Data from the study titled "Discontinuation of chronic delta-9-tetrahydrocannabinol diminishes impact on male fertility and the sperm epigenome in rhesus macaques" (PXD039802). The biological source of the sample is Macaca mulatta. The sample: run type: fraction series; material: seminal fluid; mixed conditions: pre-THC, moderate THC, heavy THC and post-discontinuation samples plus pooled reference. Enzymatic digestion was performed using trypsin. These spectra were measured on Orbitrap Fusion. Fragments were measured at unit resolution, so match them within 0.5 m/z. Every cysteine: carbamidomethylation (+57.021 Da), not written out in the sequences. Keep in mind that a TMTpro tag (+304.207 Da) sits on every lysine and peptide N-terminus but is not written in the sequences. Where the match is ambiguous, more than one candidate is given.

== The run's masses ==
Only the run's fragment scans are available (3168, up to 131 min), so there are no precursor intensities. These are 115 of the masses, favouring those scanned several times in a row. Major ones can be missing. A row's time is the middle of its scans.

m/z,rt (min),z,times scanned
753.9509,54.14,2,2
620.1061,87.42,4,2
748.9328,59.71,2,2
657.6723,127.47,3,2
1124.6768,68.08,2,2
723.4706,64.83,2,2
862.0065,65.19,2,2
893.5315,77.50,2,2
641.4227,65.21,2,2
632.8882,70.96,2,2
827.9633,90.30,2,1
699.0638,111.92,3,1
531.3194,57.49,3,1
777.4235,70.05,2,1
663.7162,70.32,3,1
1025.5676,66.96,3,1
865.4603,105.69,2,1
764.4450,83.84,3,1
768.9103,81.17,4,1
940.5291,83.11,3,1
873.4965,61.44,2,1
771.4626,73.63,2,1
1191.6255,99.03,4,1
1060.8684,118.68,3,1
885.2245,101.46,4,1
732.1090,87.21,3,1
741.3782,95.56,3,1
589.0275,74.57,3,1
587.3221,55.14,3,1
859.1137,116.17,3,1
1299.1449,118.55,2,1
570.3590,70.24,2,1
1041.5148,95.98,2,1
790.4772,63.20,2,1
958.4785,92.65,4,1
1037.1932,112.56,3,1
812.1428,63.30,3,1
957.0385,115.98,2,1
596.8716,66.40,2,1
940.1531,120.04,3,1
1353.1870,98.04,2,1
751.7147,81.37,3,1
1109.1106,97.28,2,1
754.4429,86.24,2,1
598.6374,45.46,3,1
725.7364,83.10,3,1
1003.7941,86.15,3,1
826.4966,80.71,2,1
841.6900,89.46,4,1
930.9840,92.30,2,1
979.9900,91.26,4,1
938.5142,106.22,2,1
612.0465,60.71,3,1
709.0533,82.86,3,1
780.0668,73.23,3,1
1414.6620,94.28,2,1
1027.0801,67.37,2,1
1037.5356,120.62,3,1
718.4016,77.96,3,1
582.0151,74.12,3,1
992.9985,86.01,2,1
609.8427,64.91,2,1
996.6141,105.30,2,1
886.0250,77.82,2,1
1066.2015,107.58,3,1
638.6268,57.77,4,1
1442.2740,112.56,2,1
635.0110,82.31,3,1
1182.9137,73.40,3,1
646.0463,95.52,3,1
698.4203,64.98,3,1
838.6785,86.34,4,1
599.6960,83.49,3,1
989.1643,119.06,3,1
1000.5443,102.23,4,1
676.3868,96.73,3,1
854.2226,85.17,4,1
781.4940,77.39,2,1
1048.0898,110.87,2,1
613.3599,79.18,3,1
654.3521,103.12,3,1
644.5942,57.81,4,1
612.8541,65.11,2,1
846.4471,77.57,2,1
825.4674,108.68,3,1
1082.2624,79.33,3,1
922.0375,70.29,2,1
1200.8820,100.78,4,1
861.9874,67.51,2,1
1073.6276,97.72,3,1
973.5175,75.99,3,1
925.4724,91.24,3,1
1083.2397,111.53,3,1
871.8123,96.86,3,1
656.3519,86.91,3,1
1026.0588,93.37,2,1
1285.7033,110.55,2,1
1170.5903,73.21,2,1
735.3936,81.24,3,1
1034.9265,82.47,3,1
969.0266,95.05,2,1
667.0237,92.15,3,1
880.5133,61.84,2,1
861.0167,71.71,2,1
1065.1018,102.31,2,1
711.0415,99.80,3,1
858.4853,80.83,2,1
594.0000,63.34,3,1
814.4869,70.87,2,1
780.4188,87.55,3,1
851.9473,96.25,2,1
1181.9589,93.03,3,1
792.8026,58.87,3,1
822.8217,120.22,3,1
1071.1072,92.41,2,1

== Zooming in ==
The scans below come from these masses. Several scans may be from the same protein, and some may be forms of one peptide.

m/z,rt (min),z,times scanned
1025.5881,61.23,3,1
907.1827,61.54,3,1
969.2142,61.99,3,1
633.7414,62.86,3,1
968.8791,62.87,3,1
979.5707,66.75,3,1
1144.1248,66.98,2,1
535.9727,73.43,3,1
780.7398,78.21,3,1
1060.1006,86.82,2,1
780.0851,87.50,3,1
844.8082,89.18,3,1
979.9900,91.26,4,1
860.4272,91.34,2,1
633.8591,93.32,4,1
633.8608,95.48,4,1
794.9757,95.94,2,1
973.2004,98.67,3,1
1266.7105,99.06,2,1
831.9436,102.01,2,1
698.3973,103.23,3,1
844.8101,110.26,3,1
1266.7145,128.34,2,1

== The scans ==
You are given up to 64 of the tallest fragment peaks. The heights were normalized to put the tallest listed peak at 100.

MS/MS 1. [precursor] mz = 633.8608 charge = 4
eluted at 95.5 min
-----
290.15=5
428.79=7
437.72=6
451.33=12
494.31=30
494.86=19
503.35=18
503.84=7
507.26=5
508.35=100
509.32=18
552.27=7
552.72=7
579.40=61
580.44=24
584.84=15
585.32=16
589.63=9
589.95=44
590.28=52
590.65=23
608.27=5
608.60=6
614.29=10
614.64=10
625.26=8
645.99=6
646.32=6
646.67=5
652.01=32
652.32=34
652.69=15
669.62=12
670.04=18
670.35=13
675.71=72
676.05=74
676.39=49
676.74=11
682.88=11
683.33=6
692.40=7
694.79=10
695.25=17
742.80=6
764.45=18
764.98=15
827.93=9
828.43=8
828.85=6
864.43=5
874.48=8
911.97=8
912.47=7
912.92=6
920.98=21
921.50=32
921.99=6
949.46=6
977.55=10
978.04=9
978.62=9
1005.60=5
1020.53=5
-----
Peptide call: VVSQSSIYSQTENLIAGK
Est. probability: 99%
From: Semenogelin II (A0A5F8AN13)
Fragment annotation:
508.35,y2+
579.40,y3+
590.28,b3+
580.44,y3+ M+1
920.98,b14++
509.32,y2+ M+1
764.45,y11++
503.35,b2+
451.33,y1+
682.88,y10++
977.55,b15++ or a7+
874.48,b6-H2O+
1005.60,b7+
290.15,y3++

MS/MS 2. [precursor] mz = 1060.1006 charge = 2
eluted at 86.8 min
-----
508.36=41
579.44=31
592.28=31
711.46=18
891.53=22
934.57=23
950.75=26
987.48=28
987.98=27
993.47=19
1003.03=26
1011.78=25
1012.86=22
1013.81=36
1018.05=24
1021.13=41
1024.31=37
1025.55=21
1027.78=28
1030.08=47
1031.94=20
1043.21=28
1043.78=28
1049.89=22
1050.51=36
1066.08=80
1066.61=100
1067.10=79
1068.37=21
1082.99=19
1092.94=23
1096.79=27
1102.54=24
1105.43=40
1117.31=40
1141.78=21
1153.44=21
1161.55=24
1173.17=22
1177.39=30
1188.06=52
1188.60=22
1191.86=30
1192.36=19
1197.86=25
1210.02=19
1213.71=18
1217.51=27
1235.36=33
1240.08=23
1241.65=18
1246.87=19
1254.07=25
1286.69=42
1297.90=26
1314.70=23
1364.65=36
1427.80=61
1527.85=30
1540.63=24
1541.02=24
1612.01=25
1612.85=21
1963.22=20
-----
Peptide call: SSIYSQTENLIAGK
Est. probability: 40%
From: Semenogelin II (A0A5F8AN13), if the peptide is right
Fragment annotation:
1427.80,b10+
508.36,y2+
1364.65,y10+
592.28,b3+
579.44,y3+
1527.85,y11+
1612.01,b12+
1314.70,b9+
1612.85,b12+ M+1

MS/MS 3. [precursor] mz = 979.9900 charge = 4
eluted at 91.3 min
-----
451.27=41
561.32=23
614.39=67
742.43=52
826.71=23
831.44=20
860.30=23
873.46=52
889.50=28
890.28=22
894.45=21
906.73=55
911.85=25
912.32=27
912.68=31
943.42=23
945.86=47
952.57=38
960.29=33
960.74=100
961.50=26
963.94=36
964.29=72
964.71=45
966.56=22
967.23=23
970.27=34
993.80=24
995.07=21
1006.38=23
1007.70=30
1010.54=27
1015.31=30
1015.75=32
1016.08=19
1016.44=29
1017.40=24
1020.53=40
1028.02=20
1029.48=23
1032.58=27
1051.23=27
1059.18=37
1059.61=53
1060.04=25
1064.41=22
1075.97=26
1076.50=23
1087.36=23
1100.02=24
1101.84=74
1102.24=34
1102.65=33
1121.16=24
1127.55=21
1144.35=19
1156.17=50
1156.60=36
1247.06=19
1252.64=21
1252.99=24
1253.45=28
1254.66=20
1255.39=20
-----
Peptide call: QCTTVNLEDLVVAHHEM[Oxidation]GHIQYFMQYK as its M+1 isotope
Est. probability: 70%
Next best: QCTTVN[Deamidated]LEDLVVAHHEM[Oxidation]GHIQYFMQYK - 25%
From: Angiotensin-converting enzyme (ACE, A0A1D5R9B8)
Fragment annotation (best match):
1101.84,b25+++
614.39,y2+
873.46,y4+
742.43,y3+
451.27,y1+
1020.53,y5+
1059.18,b24+++
970.27,y21+++
1015.31,b23+++
1075.97,b16++ or y14-H2O++
894.45,b5+
1247.06,b19++

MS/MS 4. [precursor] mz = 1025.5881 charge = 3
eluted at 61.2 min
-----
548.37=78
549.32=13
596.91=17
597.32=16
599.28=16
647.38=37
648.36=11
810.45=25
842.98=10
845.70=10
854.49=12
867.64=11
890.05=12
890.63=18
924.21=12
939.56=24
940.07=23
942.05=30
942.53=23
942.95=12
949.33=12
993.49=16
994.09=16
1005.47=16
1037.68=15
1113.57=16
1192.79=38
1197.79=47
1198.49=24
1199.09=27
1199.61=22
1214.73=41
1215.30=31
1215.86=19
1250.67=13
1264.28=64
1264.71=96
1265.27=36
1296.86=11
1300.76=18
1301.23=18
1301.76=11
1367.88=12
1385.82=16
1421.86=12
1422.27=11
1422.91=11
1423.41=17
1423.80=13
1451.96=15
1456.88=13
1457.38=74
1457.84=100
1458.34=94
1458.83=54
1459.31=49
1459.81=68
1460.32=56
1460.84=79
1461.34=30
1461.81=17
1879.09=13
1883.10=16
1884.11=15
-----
Peptide call: AVGDKLPECEAVCGKPK
Est. probability: 99%
From: Peptidase S1 domain-containing protein (EGK_12957, G7NQN4)
Fragment annotation:
548.37,y2+
1264.28,b15++
1197.79,y5+
1214.73,y13++
1192.79,b6+
647.38,b4+
942.05,y11++
810.45,y13+++
939.56,b12++
1300.76,y15++
596.91,b6++
1883.10,y11+
1037.68,y4+
1884.11,y11+ M+1
549.32,y2+ M+1
890.05,b11++
854.49,b10++
1367.88,y7+
648.36,b4+ M+1
867.64,y15+++
1296.86,y6+
845.70,b10-H2O++

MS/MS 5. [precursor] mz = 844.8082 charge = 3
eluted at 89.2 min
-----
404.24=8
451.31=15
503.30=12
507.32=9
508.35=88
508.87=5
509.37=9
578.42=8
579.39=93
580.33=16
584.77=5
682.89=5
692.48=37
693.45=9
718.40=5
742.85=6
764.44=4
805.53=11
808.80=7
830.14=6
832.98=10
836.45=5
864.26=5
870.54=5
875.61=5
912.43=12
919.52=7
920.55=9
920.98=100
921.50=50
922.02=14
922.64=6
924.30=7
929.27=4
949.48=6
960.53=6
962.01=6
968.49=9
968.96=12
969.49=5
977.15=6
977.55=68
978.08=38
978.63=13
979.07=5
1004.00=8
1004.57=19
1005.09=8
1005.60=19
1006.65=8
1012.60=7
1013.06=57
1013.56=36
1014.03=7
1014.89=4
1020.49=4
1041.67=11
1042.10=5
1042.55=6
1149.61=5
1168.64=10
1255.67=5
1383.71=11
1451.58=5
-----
The same neutral mass as scan 1, in a different charge state, but 6 min earlier. The peaks in common include that scan's b2+, b14++, y1+, y2+, y3+, y10++ and y11++.
Peptide call: VVSQSSIYSQTENLIAGK
Est. probability: 99%
From: Semenogelin II (A0A5F8AN13)
Fragment annotation:
920.98,b14++
579.39,y3+
508.35,y2+
977.55,b15++
1013.06,b16++
692.48,y4+
580.33,y3+ M+1
451.31,y1+
503.30,b2+
1041.67,b17++
1383.71,b10+
805.53,y5+
1168.64,b8+
693.45,y4+ M+1
968.49,b15-H2O++
1004.00,b16-H2O++
404.24,b1+
919.52,y6+
742.85,b11++
1149.61,y8+
718.40,b4+
682.89,y10++
1255.67,b9+
764.44,y11++

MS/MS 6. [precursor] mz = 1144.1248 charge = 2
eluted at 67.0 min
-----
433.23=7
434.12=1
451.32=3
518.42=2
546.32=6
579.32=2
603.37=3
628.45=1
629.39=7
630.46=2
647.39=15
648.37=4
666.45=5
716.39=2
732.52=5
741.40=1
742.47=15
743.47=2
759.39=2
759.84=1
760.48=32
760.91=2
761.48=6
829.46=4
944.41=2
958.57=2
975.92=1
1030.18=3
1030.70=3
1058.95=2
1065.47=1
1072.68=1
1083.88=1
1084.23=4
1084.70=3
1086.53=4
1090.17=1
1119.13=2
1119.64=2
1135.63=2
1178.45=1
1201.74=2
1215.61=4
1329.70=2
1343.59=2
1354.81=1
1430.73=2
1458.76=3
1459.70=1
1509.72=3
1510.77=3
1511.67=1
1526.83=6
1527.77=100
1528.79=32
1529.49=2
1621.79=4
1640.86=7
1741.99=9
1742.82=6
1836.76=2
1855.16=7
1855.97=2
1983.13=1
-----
Peptide call: QITIPSQEQEYSQK
Est. probability: 99%
From: Semenogelin II (A0A5F8AN13)
Fragment annotation:
1527.77,y10+
760.48,b4+
1528.79,y10+ M+1
742.47,b4-H2O+
647.39,b3+
1741.99,y12+
1640.86,y11+
629.39,b3-H2O+
433.23,b1+
546.32,b2+
1742.82,y12+ M+1
666.45,y3+
732.52,a4+
1215.61,y7+
1086.53,y6+
829.46,y4+
1621.79,b11+
451.32,y1+
1509.72,y10-H2O+
1458.76,b10+
958.57,y5+
1329.70,b9+
579.32,y2+
434.12,b1+ M+1
1459.70,b10+ M+1

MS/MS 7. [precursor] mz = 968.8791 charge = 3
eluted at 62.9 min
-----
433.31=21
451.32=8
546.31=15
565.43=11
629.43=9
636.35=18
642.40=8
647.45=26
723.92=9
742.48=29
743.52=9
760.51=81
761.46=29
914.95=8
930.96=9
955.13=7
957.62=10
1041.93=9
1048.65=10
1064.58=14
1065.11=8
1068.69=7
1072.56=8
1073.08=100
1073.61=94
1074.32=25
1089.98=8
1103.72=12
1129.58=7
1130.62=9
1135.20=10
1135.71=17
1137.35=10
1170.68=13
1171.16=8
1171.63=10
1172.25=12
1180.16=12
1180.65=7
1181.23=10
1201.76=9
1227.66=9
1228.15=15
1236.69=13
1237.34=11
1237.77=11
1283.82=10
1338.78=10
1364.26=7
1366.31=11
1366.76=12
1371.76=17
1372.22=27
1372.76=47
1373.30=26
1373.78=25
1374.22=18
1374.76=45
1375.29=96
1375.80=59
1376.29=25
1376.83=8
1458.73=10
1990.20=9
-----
Compared with scan 6, the neutral mass is about 617.38 Da heavier. Recurring here: that scan's b1+, b2+, b3+, b4+, b10+ and y1+. Moved by the same mass: that scan's y3+ to 1283.82 (y6+ here).
Peptide call: QITIPSQEQEYSQKANK
Est. probability: 99%
From: Semenogelin II (A0A5F8AN13)
Fragment annotation:
1073.08,y13++
760.51,b4+
742.48,b4-H2O+
761.46,b4+ M+1
647.45,b3+
433.31,b1+
636.35,y3+
546.31,b2+
1170.68,b15++
1236.69,y16++
1180.16,y15++
565.43,y2+
1283.82,y6+
1458.73,b10+
1135.20,b14++
723.92,y7++
1201.76,b8+
629.43,b3-H2O+
1227.66,b16++ or y16-H2O++
1072.56,b7+
642.40,y6++
451.32,y1+
1068.69,y4+
1129.58,y14++

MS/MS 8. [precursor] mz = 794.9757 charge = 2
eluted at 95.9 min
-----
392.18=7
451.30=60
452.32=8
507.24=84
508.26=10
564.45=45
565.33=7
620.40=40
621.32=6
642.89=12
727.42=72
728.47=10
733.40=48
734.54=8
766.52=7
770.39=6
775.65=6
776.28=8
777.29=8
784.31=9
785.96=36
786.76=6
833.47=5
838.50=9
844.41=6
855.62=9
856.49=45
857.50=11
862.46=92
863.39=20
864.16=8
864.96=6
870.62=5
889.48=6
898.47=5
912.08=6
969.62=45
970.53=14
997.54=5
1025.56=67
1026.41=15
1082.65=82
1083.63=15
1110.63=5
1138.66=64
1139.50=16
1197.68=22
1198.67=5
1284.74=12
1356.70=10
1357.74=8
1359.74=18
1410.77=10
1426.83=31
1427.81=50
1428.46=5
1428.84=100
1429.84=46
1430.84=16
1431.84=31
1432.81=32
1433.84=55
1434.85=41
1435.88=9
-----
Peptide call: SDILEYLK
Est. probability: 99%
From: a variant or close relative of Glutathione peroxidase (GPX3, A0A1D5QUU6)
Fragment annotation:
862.46,b5+
507.24,b2+
1082.65,y6+
727.42,y3+
1025.56,b6+
1138.66,b7+
451.30,y1+
733.40,b4+
564.45,y2+
969.62,y5+
856.49,y4+
620.40,b3+
785.96,parent-H2O++
1197.68,y7+
863.39,b5+ M+1
1139.50,b7+ M+1
1083.63,y6+ M+1
1026.41,b6+ M+1
970.53,y5+ M+1
857.50,y4+ M+1
508.26,b2+ M+1
728.47,y3+ M+1
838.50,y4-H2O+
734.54,b4+ M+1
452.32,y1+ M+1
392.18,b1+
565.33,y2+ M+1
844.41,b5-H2O+
621.32,b3+ M+1
1198.67,y7+ M+1
997.54,a6+
1110.63,a7+

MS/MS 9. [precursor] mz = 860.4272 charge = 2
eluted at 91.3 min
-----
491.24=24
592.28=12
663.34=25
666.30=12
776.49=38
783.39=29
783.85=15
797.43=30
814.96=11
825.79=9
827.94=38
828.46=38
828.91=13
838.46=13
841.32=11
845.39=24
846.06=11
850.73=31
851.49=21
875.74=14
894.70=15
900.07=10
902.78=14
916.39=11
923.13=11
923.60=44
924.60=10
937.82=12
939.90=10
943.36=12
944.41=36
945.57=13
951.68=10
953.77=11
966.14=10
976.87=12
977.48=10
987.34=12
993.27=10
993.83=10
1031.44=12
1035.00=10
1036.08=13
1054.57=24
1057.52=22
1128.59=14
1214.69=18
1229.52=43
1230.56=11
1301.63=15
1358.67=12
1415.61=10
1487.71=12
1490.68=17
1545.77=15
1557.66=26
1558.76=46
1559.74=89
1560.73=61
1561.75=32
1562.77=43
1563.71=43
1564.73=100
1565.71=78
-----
Peptide call: GETALFMCSPFR
Est. probability: 99%
From: Beta-defensin (DEFB132, A0A5F7ZRE1)
Fragment annotation:
923.60,b6+
1229.52,y10+
776.49,b5+
944.41,y7+
797.43,y6+
663.34,b4+
1054.57,b7+
491.24,b2+
1057.52,y8+
1214.69,b8+
1301.63,b9+
1545.77,b11+
1128.59,y9+
945.57,y7+ M+1
666.30,y5+
1358.67,y11+
592.28,b3+
1230.56,y10+ M+1
924.60,b6+ M+1

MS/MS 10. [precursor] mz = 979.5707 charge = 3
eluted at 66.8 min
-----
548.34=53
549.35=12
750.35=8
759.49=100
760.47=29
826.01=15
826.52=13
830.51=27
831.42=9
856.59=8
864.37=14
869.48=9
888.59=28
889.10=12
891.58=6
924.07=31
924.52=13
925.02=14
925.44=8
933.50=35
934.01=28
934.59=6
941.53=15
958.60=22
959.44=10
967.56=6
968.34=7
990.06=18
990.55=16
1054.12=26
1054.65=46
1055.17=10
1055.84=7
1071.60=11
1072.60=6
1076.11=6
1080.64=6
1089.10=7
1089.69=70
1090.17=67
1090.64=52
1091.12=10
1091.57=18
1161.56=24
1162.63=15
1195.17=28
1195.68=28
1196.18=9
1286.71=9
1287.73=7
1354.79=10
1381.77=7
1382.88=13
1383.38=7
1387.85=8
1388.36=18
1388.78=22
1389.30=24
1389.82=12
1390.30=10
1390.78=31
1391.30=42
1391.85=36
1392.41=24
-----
Peptide call: SQTENLIAGKSQIQAPNPK
Est. probability: 99%
From: Semenogelin II (A0A5F8AN13)
Fragment annotation:
759.49,y4+
1089.69,b15++
548.34,y2+
933.50,b12++
924.07,y12++
760.47,y4+ M+1
888.59,y11++
1195.17,b17++
830.51,y5+
1054.12,b14++
1161.56,b8+
958.60,y6+
990.06,b13++
941.53,y6-NH3+
826.01,b10++
1162.63,b8+ M+1
864.37,b5+
549.35,y2+ M+1
1071.60,y7+
959.44,y6+ M+1
1286.71,y9+
869.48,b11++
831.42,y5+ M+1
750.35,b4+
1287.73,y9+ M+1
1080.64,b15-H2O++

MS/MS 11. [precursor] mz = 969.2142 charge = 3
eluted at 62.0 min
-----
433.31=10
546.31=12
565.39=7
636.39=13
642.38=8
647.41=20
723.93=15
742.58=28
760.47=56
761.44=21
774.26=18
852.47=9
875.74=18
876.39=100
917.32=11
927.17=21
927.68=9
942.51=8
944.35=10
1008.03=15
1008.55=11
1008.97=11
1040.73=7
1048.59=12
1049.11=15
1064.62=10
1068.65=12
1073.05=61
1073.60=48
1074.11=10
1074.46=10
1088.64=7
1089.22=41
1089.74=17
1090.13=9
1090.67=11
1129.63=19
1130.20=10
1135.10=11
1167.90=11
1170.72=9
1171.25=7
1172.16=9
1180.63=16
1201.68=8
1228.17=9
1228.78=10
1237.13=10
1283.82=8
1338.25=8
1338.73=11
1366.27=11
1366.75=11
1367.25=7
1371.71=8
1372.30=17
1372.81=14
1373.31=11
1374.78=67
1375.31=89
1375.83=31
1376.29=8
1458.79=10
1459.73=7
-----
Peptide call: QITIPSQEQEYSQKANK as its M+1 isotope
Est. probability: 98%
From: Semenogelin II (A0A5F8AN13)
Fragment annotation:
1073.05,y13++
760.47,b4+
761.44,b4+ M+1
647.41,b3+
1129.63,y14++
1180.63,y15++
723.93,y7++
636.39,y3+
1068.65,y4+
546.31,b2+
1135.10,b14++
917.32,y10++
433.31,b1+
1237.13,y16++
1458.79,b10+
852.47,y9++
1170.72,b15++
1201.68,b8+
642.38,y6++
1283.82,y6+
565.39,y2+
1459.73,b10+ M+1

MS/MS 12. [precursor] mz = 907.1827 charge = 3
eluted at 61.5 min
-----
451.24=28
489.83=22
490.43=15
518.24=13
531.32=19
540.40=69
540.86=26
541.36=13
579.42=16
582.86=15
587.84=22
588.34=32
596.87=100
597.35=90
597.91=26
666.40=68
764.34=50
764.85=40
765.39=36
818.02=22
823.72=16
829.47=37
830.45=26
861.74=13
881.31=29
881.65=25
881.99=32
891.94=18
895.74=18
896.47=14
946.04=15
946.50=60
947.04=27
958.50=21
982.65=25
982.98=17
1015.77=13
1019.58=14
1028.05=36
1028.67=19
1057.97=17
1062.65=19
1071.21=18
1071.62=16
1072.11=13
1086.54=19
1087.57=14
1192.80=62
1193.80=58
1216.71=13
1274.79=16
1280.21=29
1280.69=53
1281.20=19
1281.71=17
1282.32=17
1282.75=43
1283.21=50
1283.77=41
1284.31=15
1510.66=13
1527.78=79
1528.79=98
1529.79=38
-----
Against scan 6, the neutral mass is about 432.29 Da heavier. Recurring here: that scan's y1+, y2+, y3+, y4+, y5+, y6+ and y10+. Moved by the same mass: that scan's b4+ to 1192.80 (b5+ here).
Peptide call: KQITIPSQEQEYSQK
Est. probability: 99%
From: Semenogelin II (A0A5F8AN13)
Fragment annotation:
596.87,b5++
1527.78,y10+
540.40,b4++
666.40,y3+
1192.80,b5+
946.50,b11++
1193.80,b5+ M+1
764.34,y10++
829.47,y4+
1028.05,b12++
881.99,b10++
451.24,y1+
489.83,b3++
958.50,y5+
1086.54,y6+
1071.21,b13++
982.98,y14-H2O++
579.42,y2+
1087.57,y6+ M+1

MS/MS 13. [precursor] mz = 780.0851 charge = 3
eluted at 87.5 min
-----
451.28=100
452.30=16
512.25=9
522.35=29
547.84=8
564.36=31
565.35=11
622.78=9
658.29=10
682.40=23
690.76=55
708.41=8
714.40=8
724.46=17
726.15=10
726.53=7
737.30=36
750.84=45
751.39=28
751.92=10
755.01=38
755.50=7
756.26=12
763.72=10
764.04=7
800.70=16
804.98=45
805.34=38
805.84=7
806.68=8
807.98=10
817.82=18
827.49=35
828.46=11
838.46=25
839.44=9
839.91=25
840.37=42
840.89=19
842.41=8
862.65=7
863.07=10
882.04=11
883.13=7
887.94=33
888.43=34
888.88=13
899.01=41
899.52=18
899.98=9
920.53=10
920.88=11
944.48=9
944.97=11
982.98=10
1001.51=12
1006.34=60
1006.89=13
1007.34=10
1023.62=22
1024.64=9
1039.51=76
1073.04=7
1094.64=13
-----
Peptide call: YVM[Oxidation]LPVADQYNCIK
Est. probability: 99%
From: Peptidase S1 domain-containing protein (EGK_12957, G7NQN4)
Fragment annotation:
451.28,y1+
750.84,b10++
827.49,b4+
887.94,b12++
564.36,y2+
838.46,y4+
1023.62,b6+
724.46,y3+
452.30,y1+ M+1
1094.64,b7+
1001.51,y5+
565.35,y2+ M+1
828.46,b4+ M+1
658.29,y8++
807.98,b11++
1024.64,b6+ M+1
944.48,b13++
839.44,y4+ M+1
622.78,y7++
714.40,b3+
547.84,b7++

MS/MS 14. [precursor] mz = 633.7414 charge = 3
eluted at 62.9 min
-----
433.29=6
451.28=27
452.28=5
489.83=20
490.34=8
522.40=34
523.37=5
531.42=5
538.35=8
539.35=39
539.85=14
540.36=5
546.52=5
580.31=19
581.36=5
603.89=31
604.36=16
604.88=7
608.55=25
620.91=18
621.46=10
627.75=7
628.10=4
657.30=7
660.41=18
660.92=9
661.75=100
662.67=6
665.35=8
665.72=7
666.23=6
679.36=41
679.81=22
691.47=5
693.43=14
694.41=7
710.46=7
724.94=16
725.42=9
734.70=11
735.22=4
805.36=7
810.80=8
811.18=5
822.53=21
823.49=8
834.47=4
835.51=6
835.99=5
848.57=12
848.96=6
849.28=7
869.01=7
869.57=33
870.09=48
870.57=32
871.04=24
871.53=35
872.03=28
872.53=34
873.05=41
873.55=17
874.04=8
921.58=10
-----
Peptide call: KQLVEIEK
Est. probability: 99%
From: Peptidase S1 domain-containing protein (EGK_12957, G7NQN4)
Fragment annotation:
539.35,b4++
603.89,b5++
451.28,y1+
822.53,y4+
489.83,b3++
580.31,y2+
660.41,b6++
724.94,b7++
693.43,y3+
848.57,b2-NH3+
921.58,y5+
823.49,y4+ M+1
694.41,y3+ M+1
581.36,y2+ M+1
452.28,y1+ M+1

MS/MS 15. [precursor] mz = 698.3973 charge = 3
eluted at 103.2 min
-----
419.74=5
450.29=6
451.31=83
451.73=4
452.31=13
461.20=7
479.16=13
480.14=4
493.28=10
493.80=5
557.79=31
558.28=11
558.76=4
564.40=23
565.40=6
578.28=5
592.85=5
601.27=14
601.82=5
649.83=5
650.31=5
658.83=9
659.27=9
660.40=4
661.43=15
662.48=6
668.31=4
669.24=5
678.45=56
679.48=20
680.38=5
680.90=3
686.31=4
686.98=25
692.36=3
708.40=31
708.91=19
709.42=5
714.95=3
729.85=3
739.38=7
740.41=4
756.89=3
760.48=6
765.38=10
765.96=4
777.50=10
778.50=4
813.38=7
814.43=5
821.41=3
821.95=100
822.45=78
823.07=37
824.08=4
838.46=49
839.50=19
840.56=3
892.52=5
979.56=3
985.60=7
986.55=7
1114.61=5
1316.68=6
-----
Peptide call: SIYAVFESDVNLK
Est. probability: 99%
From: Platelet glycoprotein 4 (CD36, Q6J512)
Fragment annotation:
821.95,b12++
451.31,y1+
678.45,y3+
838.46,b5+
557.79,b7++
708.40,b10++
564.40,y2+
679.48,y3+ M+1
839.50,b5+ M+1
661.43,y3-NH3+
601.27,b8++
777.50,y4+
493.28,b6++
765.38,b11++
658.83,b9++
739.38,b4+
985.60,b6+
565.40,y2+ M+1
662.48,y3-NH3+ M+1
760.48,y4-NH3+
1316.68,b9+
649.83,b9-H2O++
1114.61,b7+
892.52,y5+
778.50,y4+ M+1
668.31,b3+
740.41,b4+ M+1
979.56,y6+

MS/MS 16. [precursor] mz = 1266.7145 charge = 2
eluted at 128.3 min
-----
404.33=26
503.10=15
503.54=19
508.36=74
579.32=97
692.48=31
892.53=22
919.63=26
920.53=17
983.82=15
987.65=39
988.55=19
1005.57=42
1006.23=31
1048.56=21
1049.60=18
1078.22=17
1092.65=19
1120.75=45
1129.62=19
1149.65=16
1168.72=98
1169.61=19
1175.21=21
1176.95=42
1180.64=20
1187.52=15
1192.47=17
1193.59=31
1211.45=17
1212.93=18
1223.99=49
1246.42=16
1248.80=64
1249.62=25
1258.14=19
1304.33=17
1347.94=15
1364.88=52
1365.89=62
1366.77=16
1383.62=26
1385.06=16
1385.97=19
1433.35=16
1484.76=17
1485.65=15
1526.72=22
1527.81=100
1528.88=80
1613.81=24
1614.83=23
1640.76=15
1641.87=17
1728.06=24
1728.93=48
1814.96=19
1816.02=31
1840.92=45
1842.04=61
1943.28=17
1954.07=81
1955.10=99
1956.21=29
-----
The same neutral mass as scan 1, at another charge, but 33 min later. Recurring here: scan 1's b7+, y2+ and y3+.
Peptide call: VVSQSSIYSQTENLIAGK
Est. probability: 99%
From: Semenogelin II (A0A5F8AN13)
Fragment annotation:
1527.81,y11+
1955.10,b15+ M+1
1168.72,b8+
579.32,y3+
1954.07,b15+
1528.88,y11+ M+1
508.36,y2+
1842.04,b14+ M+1
1364.88,y10+
1840.92,b14+
1005.57,b7+
987.65,b7-H2O+
692.48,y4+
919.63,y6+
404.33,b1+
1383.62,b10+
1728.06,y13+
1613.81,b12+
1614.83,b12+ M+1
892.53,b6+
1048.56,y7+
1169.61,b8+ M+1
1814.96,y14+
1049.60,y7+ M+1
1484.76,b11+
920.53,y6+ M+1
1149.65,y8+
1485.65,b11+ M+1

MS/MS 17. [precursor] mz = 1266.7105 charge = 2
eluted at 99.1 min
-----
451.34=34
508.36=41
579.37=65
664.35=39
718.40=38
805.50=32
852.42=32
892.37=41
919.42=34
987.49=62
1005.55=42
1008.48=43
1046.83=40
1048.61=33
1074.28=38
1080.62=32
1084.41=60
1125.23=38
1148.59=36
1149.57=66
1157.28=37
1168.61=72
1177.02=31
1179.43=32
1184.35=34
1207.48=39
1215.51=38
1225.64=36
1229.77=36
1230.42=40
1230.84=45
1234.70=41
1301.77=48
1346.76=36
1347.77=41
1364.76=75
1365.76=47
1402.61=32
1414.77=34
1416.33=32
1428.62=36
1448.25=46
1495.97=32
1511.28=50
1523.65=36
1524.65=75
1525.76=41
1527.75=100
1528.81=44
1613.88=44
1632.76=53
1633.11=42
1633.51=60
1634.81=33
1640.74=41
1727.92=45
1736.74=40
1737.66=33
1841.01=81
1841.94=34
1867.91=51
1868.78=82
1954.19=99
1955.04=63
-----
The same neutral mass as scan 5, at another charge, but 10 min later. Shared peaks include scan 5's b4+, b8+, y1+, y2+, y3+, y6+ and y8+.
Peptide call: VVSQSSIYSQTENLIAGK
Est. probability: 99%
From: Semenogelin II (A0A5F8AN13)
Fragment annotation:
1527.75,y11+
1954.19,b15+
1841.01,b14+
1364.76,y10+
1168.61,b8+
1149.57,y8+
579.37,y3+
1955.04,b15+ M+1
987.49,b7-H2O+
1365.76,y10+ M+1
1727.92,y13+
1528.81,y11+ M+1
1613.88,b12+
1005.55,b7+
508.36,y2+
892.37,b6+
1640.74,y12+
718.40,b4+
1841.94,b14+ M+1
451.34,y1+
919.42,y6+
1048.61,y7+
805.50,y5+ or b5+

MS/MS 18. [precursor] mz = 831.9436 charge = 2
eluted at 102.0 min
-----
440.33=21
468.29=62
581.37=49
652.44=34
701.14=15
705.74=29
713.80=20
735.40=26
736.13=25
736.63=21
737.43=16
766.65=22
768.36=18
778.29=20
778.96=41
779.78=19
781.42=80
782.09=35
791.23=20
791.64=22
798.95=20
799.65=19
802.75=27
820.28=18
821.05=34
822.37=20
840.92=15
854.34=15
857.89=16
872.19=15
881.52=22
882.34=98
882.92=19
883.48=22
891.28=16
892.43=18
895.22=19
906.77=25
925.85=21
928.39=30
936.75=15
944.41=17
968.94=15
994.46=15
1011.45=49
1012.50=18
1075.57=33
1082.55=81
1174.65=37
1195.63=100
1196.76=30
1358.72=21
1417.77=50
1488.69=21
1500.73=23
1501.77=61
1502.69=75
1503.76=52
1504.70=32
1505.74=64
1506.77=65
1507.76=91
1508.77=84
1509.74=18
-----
Peptide call: YLAEFFVNEAR
Est. probability: 99%
From: folate gamma-glutamyl hydrolase (GGH, F7E4X1)
Fragment annotation:
1195.63,y10+
882.34,y7+
1082.55,y9+
781.42,b4+
468.29,b1+
1417.77,b9+
581.37,b2+
1011.45,y8+
1174.65,b7+
652.44,b3+
1075.57,b6+
928.39,b5+
1196.76,y10+ M+1
735.40,y6+
440.33,a1+
1488.69,b10+
1012.50,y8+ M+1
994.46,y8-NH3+

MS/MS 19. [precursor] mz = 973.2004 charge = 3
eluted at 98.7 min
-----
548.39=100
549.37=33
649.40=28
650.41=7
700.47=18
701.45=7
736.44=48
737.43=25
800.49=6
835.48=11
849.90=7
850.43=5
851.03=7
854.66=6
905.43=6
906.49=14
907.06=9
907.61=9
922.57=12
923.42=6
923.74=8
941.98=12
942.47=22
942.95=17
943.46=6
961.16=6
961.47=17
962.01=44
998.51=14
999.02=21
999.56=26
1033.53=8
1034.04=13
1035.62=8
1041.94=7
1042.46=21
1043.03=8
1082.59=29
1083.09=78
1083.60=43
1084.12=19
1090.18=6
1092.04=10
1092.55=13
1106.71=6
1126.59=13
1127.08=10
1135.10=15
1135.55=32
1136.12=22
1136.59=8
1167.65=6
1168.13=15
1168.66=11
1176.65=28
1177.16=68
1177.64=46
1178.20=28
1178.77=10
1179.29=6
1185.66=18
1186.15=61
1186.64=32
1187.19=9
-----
Peptide call: EGANPGFHEAIGDVLALSVSTPK
Est. probability: 90%
From: Angiotensin-converting enzyme (ACE, A0A1D5R9B8)
Fragment annotation:
548.39,y2+
736.44,y4+
549.37,y2+ M+1
1135.55,b20++
1082.59,b19-H2O++
649.40,y3+
737.43,y4+ M+1
942.47,b16++
1042.46,b18++
999.02,b17++
1185.66,b21++
906.49,b15++
922.57,y6+
835.48,y5+
1092.04,b19++
1035.62,y7+
849.90,b14++
650.41,y3+ M+1
1106.71,y8+
923.42,y6+ M+1
905.43,y6-NH3+
800.49,b13++

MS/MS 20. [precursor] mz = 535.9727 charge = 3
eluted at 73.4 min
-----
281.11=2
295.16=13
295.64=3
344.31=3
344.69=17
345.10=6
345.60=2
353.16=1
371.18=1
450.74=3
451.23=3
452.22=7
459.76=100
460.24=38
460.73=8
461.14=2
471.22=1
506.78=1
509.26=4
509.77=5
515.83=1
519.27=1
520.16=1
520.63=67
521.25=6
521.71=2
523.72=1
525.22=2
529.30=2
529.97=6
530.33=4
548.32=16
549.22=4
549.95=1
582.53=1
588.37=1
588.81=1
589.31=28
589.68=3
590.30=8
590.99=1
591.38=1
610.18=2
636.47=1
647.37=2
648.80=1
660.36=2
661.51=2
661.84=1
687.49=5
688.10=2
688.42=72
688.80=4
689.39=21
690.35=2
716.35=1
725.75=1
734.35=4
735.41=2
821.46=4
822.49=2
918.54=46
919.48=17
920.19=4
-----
Peptide call: FHVPSSVPYIR
Est. probability: 99%
From: Angiotensin-converting enzyme (ACE, A0A1D5R9B8)
Fragment annotation:
459.76,y8++
688.42,b3+
918.54,y8+
589.31,b2+
919.48,y8+ M+1
344.69,b3++
548.32,y4+
295.16,b2++
452.22,b1+
734.35,y6+
549.22,y4+ M+1
509.26,y9++
821.46,y7+
451.23,y3+
647.37,y5+
735.41,y6+ M+1
822.49,y7+ M+1

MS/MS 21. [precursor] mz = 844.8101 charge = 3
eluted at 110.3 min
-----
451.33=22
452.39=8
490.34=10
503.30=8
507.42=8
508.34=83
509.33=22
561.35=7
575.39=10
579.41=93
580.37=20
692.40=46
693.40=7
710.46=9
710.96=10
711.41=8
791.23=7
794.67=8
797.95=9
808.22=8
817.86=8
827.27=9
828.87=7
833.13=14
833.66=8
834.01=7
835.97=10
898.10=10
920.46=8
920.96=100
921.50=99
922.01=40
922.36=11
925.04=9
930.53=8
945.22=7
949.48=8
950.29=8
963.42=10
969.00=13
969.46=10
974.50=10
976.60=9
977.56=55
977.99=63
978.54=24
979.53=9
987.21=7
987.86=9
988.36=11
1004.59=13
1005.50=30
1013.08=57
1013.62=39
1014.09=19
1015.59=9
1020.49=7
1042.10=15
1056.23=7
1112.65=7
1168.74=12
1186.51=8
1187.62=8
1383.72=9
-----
The same neutral mass as scan 17, at another charge, but 11 min later. The peaks in common include scan 17's b7+, b8+, y1+, y2+ and y3+.
Peptide call: VVSQSSIYSQTENLIAGK
Est. probability: 90%
From: Semenogelin II (A0A5F8AN13)
Fragment annotation:
920.96,b14++
579.41,y3+
508.34,y2+
977.99,b15++
1013.08,b16++
692.40,y4+ or b10++
1005.50,b7+
509.33,y2+ M+1
451.33,y1+
580.37,y3+ M+1
1168.74,b8+
490.34,y2-H2O+
575.39,y8++
1383.72,b10+
1015.59,y16++
503.30,b2+
452.39,y1+ M+1
561.35,y3-H2O+
1056.23,y17-H2O++

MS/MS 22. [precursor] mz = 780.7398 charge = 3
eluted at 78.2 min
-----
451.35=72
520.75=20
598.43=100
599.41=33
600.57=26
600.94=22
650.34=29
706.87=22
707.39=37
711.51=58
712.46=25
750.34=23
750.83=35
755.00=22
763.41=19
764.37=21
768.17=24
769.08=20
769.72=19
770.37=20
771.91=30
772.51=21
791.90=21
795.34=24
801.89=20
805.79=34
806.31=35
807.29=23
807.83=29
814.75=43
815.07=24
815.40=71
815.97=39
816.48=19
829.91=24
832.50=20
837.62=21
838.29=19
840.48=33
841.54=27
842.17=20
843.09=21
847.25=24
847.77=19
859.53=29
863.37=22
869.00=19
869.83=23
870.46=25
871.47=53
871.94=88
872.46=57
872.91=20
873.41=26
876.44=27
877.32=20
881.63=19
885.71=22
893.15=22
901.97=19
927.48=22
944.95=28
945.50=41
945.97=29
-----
Peptide call: not identified

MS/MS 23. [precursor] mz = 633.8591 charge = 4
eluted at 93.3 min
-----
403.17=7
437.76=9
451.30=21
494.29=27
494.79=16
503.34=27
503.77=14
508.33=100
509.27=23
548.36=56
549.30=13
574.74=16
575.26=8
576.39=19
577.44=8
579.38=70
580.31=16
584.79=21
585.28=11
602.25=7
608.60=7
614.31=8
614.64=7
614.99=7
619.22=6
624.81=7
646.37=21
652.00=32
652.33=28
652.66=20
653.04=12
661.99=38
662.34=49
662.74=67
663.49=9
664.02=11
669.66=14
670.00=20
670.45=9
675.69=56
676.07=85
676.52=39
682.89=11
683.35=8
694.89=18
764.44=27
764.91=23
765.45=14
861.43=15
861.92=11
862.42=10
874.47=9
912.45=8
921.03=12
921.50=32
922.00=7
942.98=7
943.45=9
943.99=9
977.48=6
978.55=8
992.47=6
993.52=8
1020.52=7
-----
The same neutral mass as scan 17, in a different charge state, but 6 min earlier. Shared peaks include that scan's y1+, y2+ and y3+.
Peptide call: VVSQSSIYSQTENLIAGK
Est. probability: 90%
From: Semenogelin II (A0A5F8AN13)
Fragment annotation:
508.33,y2+
579.38,y3+
503.34,b2+
764.44,y11++
509.27,y2+ M+1
451.30,y1+
580.31,y3+ M+1
921.03,b14++
682.89,y10++
874.47,b6-H2O+
575.26,y8++

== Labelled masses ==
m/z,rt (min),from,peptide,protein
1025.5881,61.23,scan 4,AVGDKLPECEAVCGKPK,Peptidase S1 domain-containing protein (G7NQN4)
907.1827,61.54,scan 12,KQITIPSQEQEYSQK,Semenogelin II (A0A5F8AN13)
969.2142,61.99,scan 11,QITIPSQEQEYSQKANK as its M+1 isotope,Semenogelin II (A0A5F8AN13)
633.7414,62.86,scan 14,KQLVEIEK,Peptidase S1 domain-containing protein (G7NQN4)
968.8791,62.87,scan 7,QITIPSQEQEYSQKANK,Semenogelin II (A0A5F8AN13)
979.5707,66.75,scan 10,SQTENLIAGKSQIQAPNPK,Semenogelin II (A0A5F8AN13)
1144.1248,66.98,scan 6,QITIPSQEQEYSQK,Semenogelin II (A0A5F8AN13)
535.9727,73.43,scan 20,FHVPSSVPYIR,ACE
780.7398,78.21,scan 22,unknown,-
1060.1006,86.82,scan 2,SSIYSQTENLIAGK (only a guess),"Semenogelin II (A0A5F8AN13), if the peptide is right"
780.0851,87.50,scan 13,YVM[Oxidation]LPVADQYNCIK,Peptidase S1 domain-containing protein (G7NQN4)
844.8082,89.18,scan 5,VVSQSSIYSQTENLIAGK,Semenogelin II (A0A5F8AN13)
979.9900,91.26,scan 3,QCTTVNLEDLVVAHHEM[Oxidation]GHIQYFMQYK as its M+1 isotope (uncertain),ACE
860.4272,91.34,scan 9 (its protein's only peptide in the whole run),GETALFMCSPFR,DEFB132 (rests on one peptide)
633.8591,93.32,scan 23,VVSQSSIYSQTENLIAGK,Semenogelin II (A0A5F8AN13)
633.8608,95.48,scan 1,VVSQSSIYSQTENLIAGK,Semenogelin II (A0A5F8AN13)
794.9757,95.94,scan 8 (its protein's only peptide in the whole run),SDILEYLK,a variant or close relative of GPX3 (rests on one peptide)
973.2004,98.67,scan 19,EGANPGFHEAIGDVLALSVSTPK,ACE
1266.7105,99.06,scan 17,VVSQSSIYSQTENLIAGK,Semenogelin II (A0A5F8AN13)
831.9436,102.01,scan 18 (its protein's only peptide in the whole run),YLAEFFVNEAR,GGH (rests on one peptide)
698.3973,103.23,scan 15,SIYAVFESDVNLK,CD36
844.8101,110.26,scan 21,VVSQSSIYSQTENLIAGK,Semenogelin II (A0A5F8AN13)
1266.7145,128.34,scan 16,VVSQSSIYSQTENLIAGK,Semenogelin II (A0A5F8AN13)

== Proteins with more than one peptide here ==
- Scans 1, 5, 6, 7, 10, 11, 12, 16, 17, 21 and 23: 5 peptides of Semenogelin II (A0A5F8AN13). These scans cover residues 442-459 and 662-688 of its 756 residues. Scan 2 may belong here too.
- Scans 3, 19 and 20: 3 peptides of Angiotensin-converting enzyme (ACE, A0A1D5R9B8). These scans cover residues 975-1001, 1009-1031 and 1118-1128 of its 1307 residues.
- Scans 4, 13 and 14: 3 peptides of Peptidase S1 domain-containing protein (EGK_12957, G7NQN4). These scans cover residues 118-134, 209-216 and 279-292 of its 387 residues.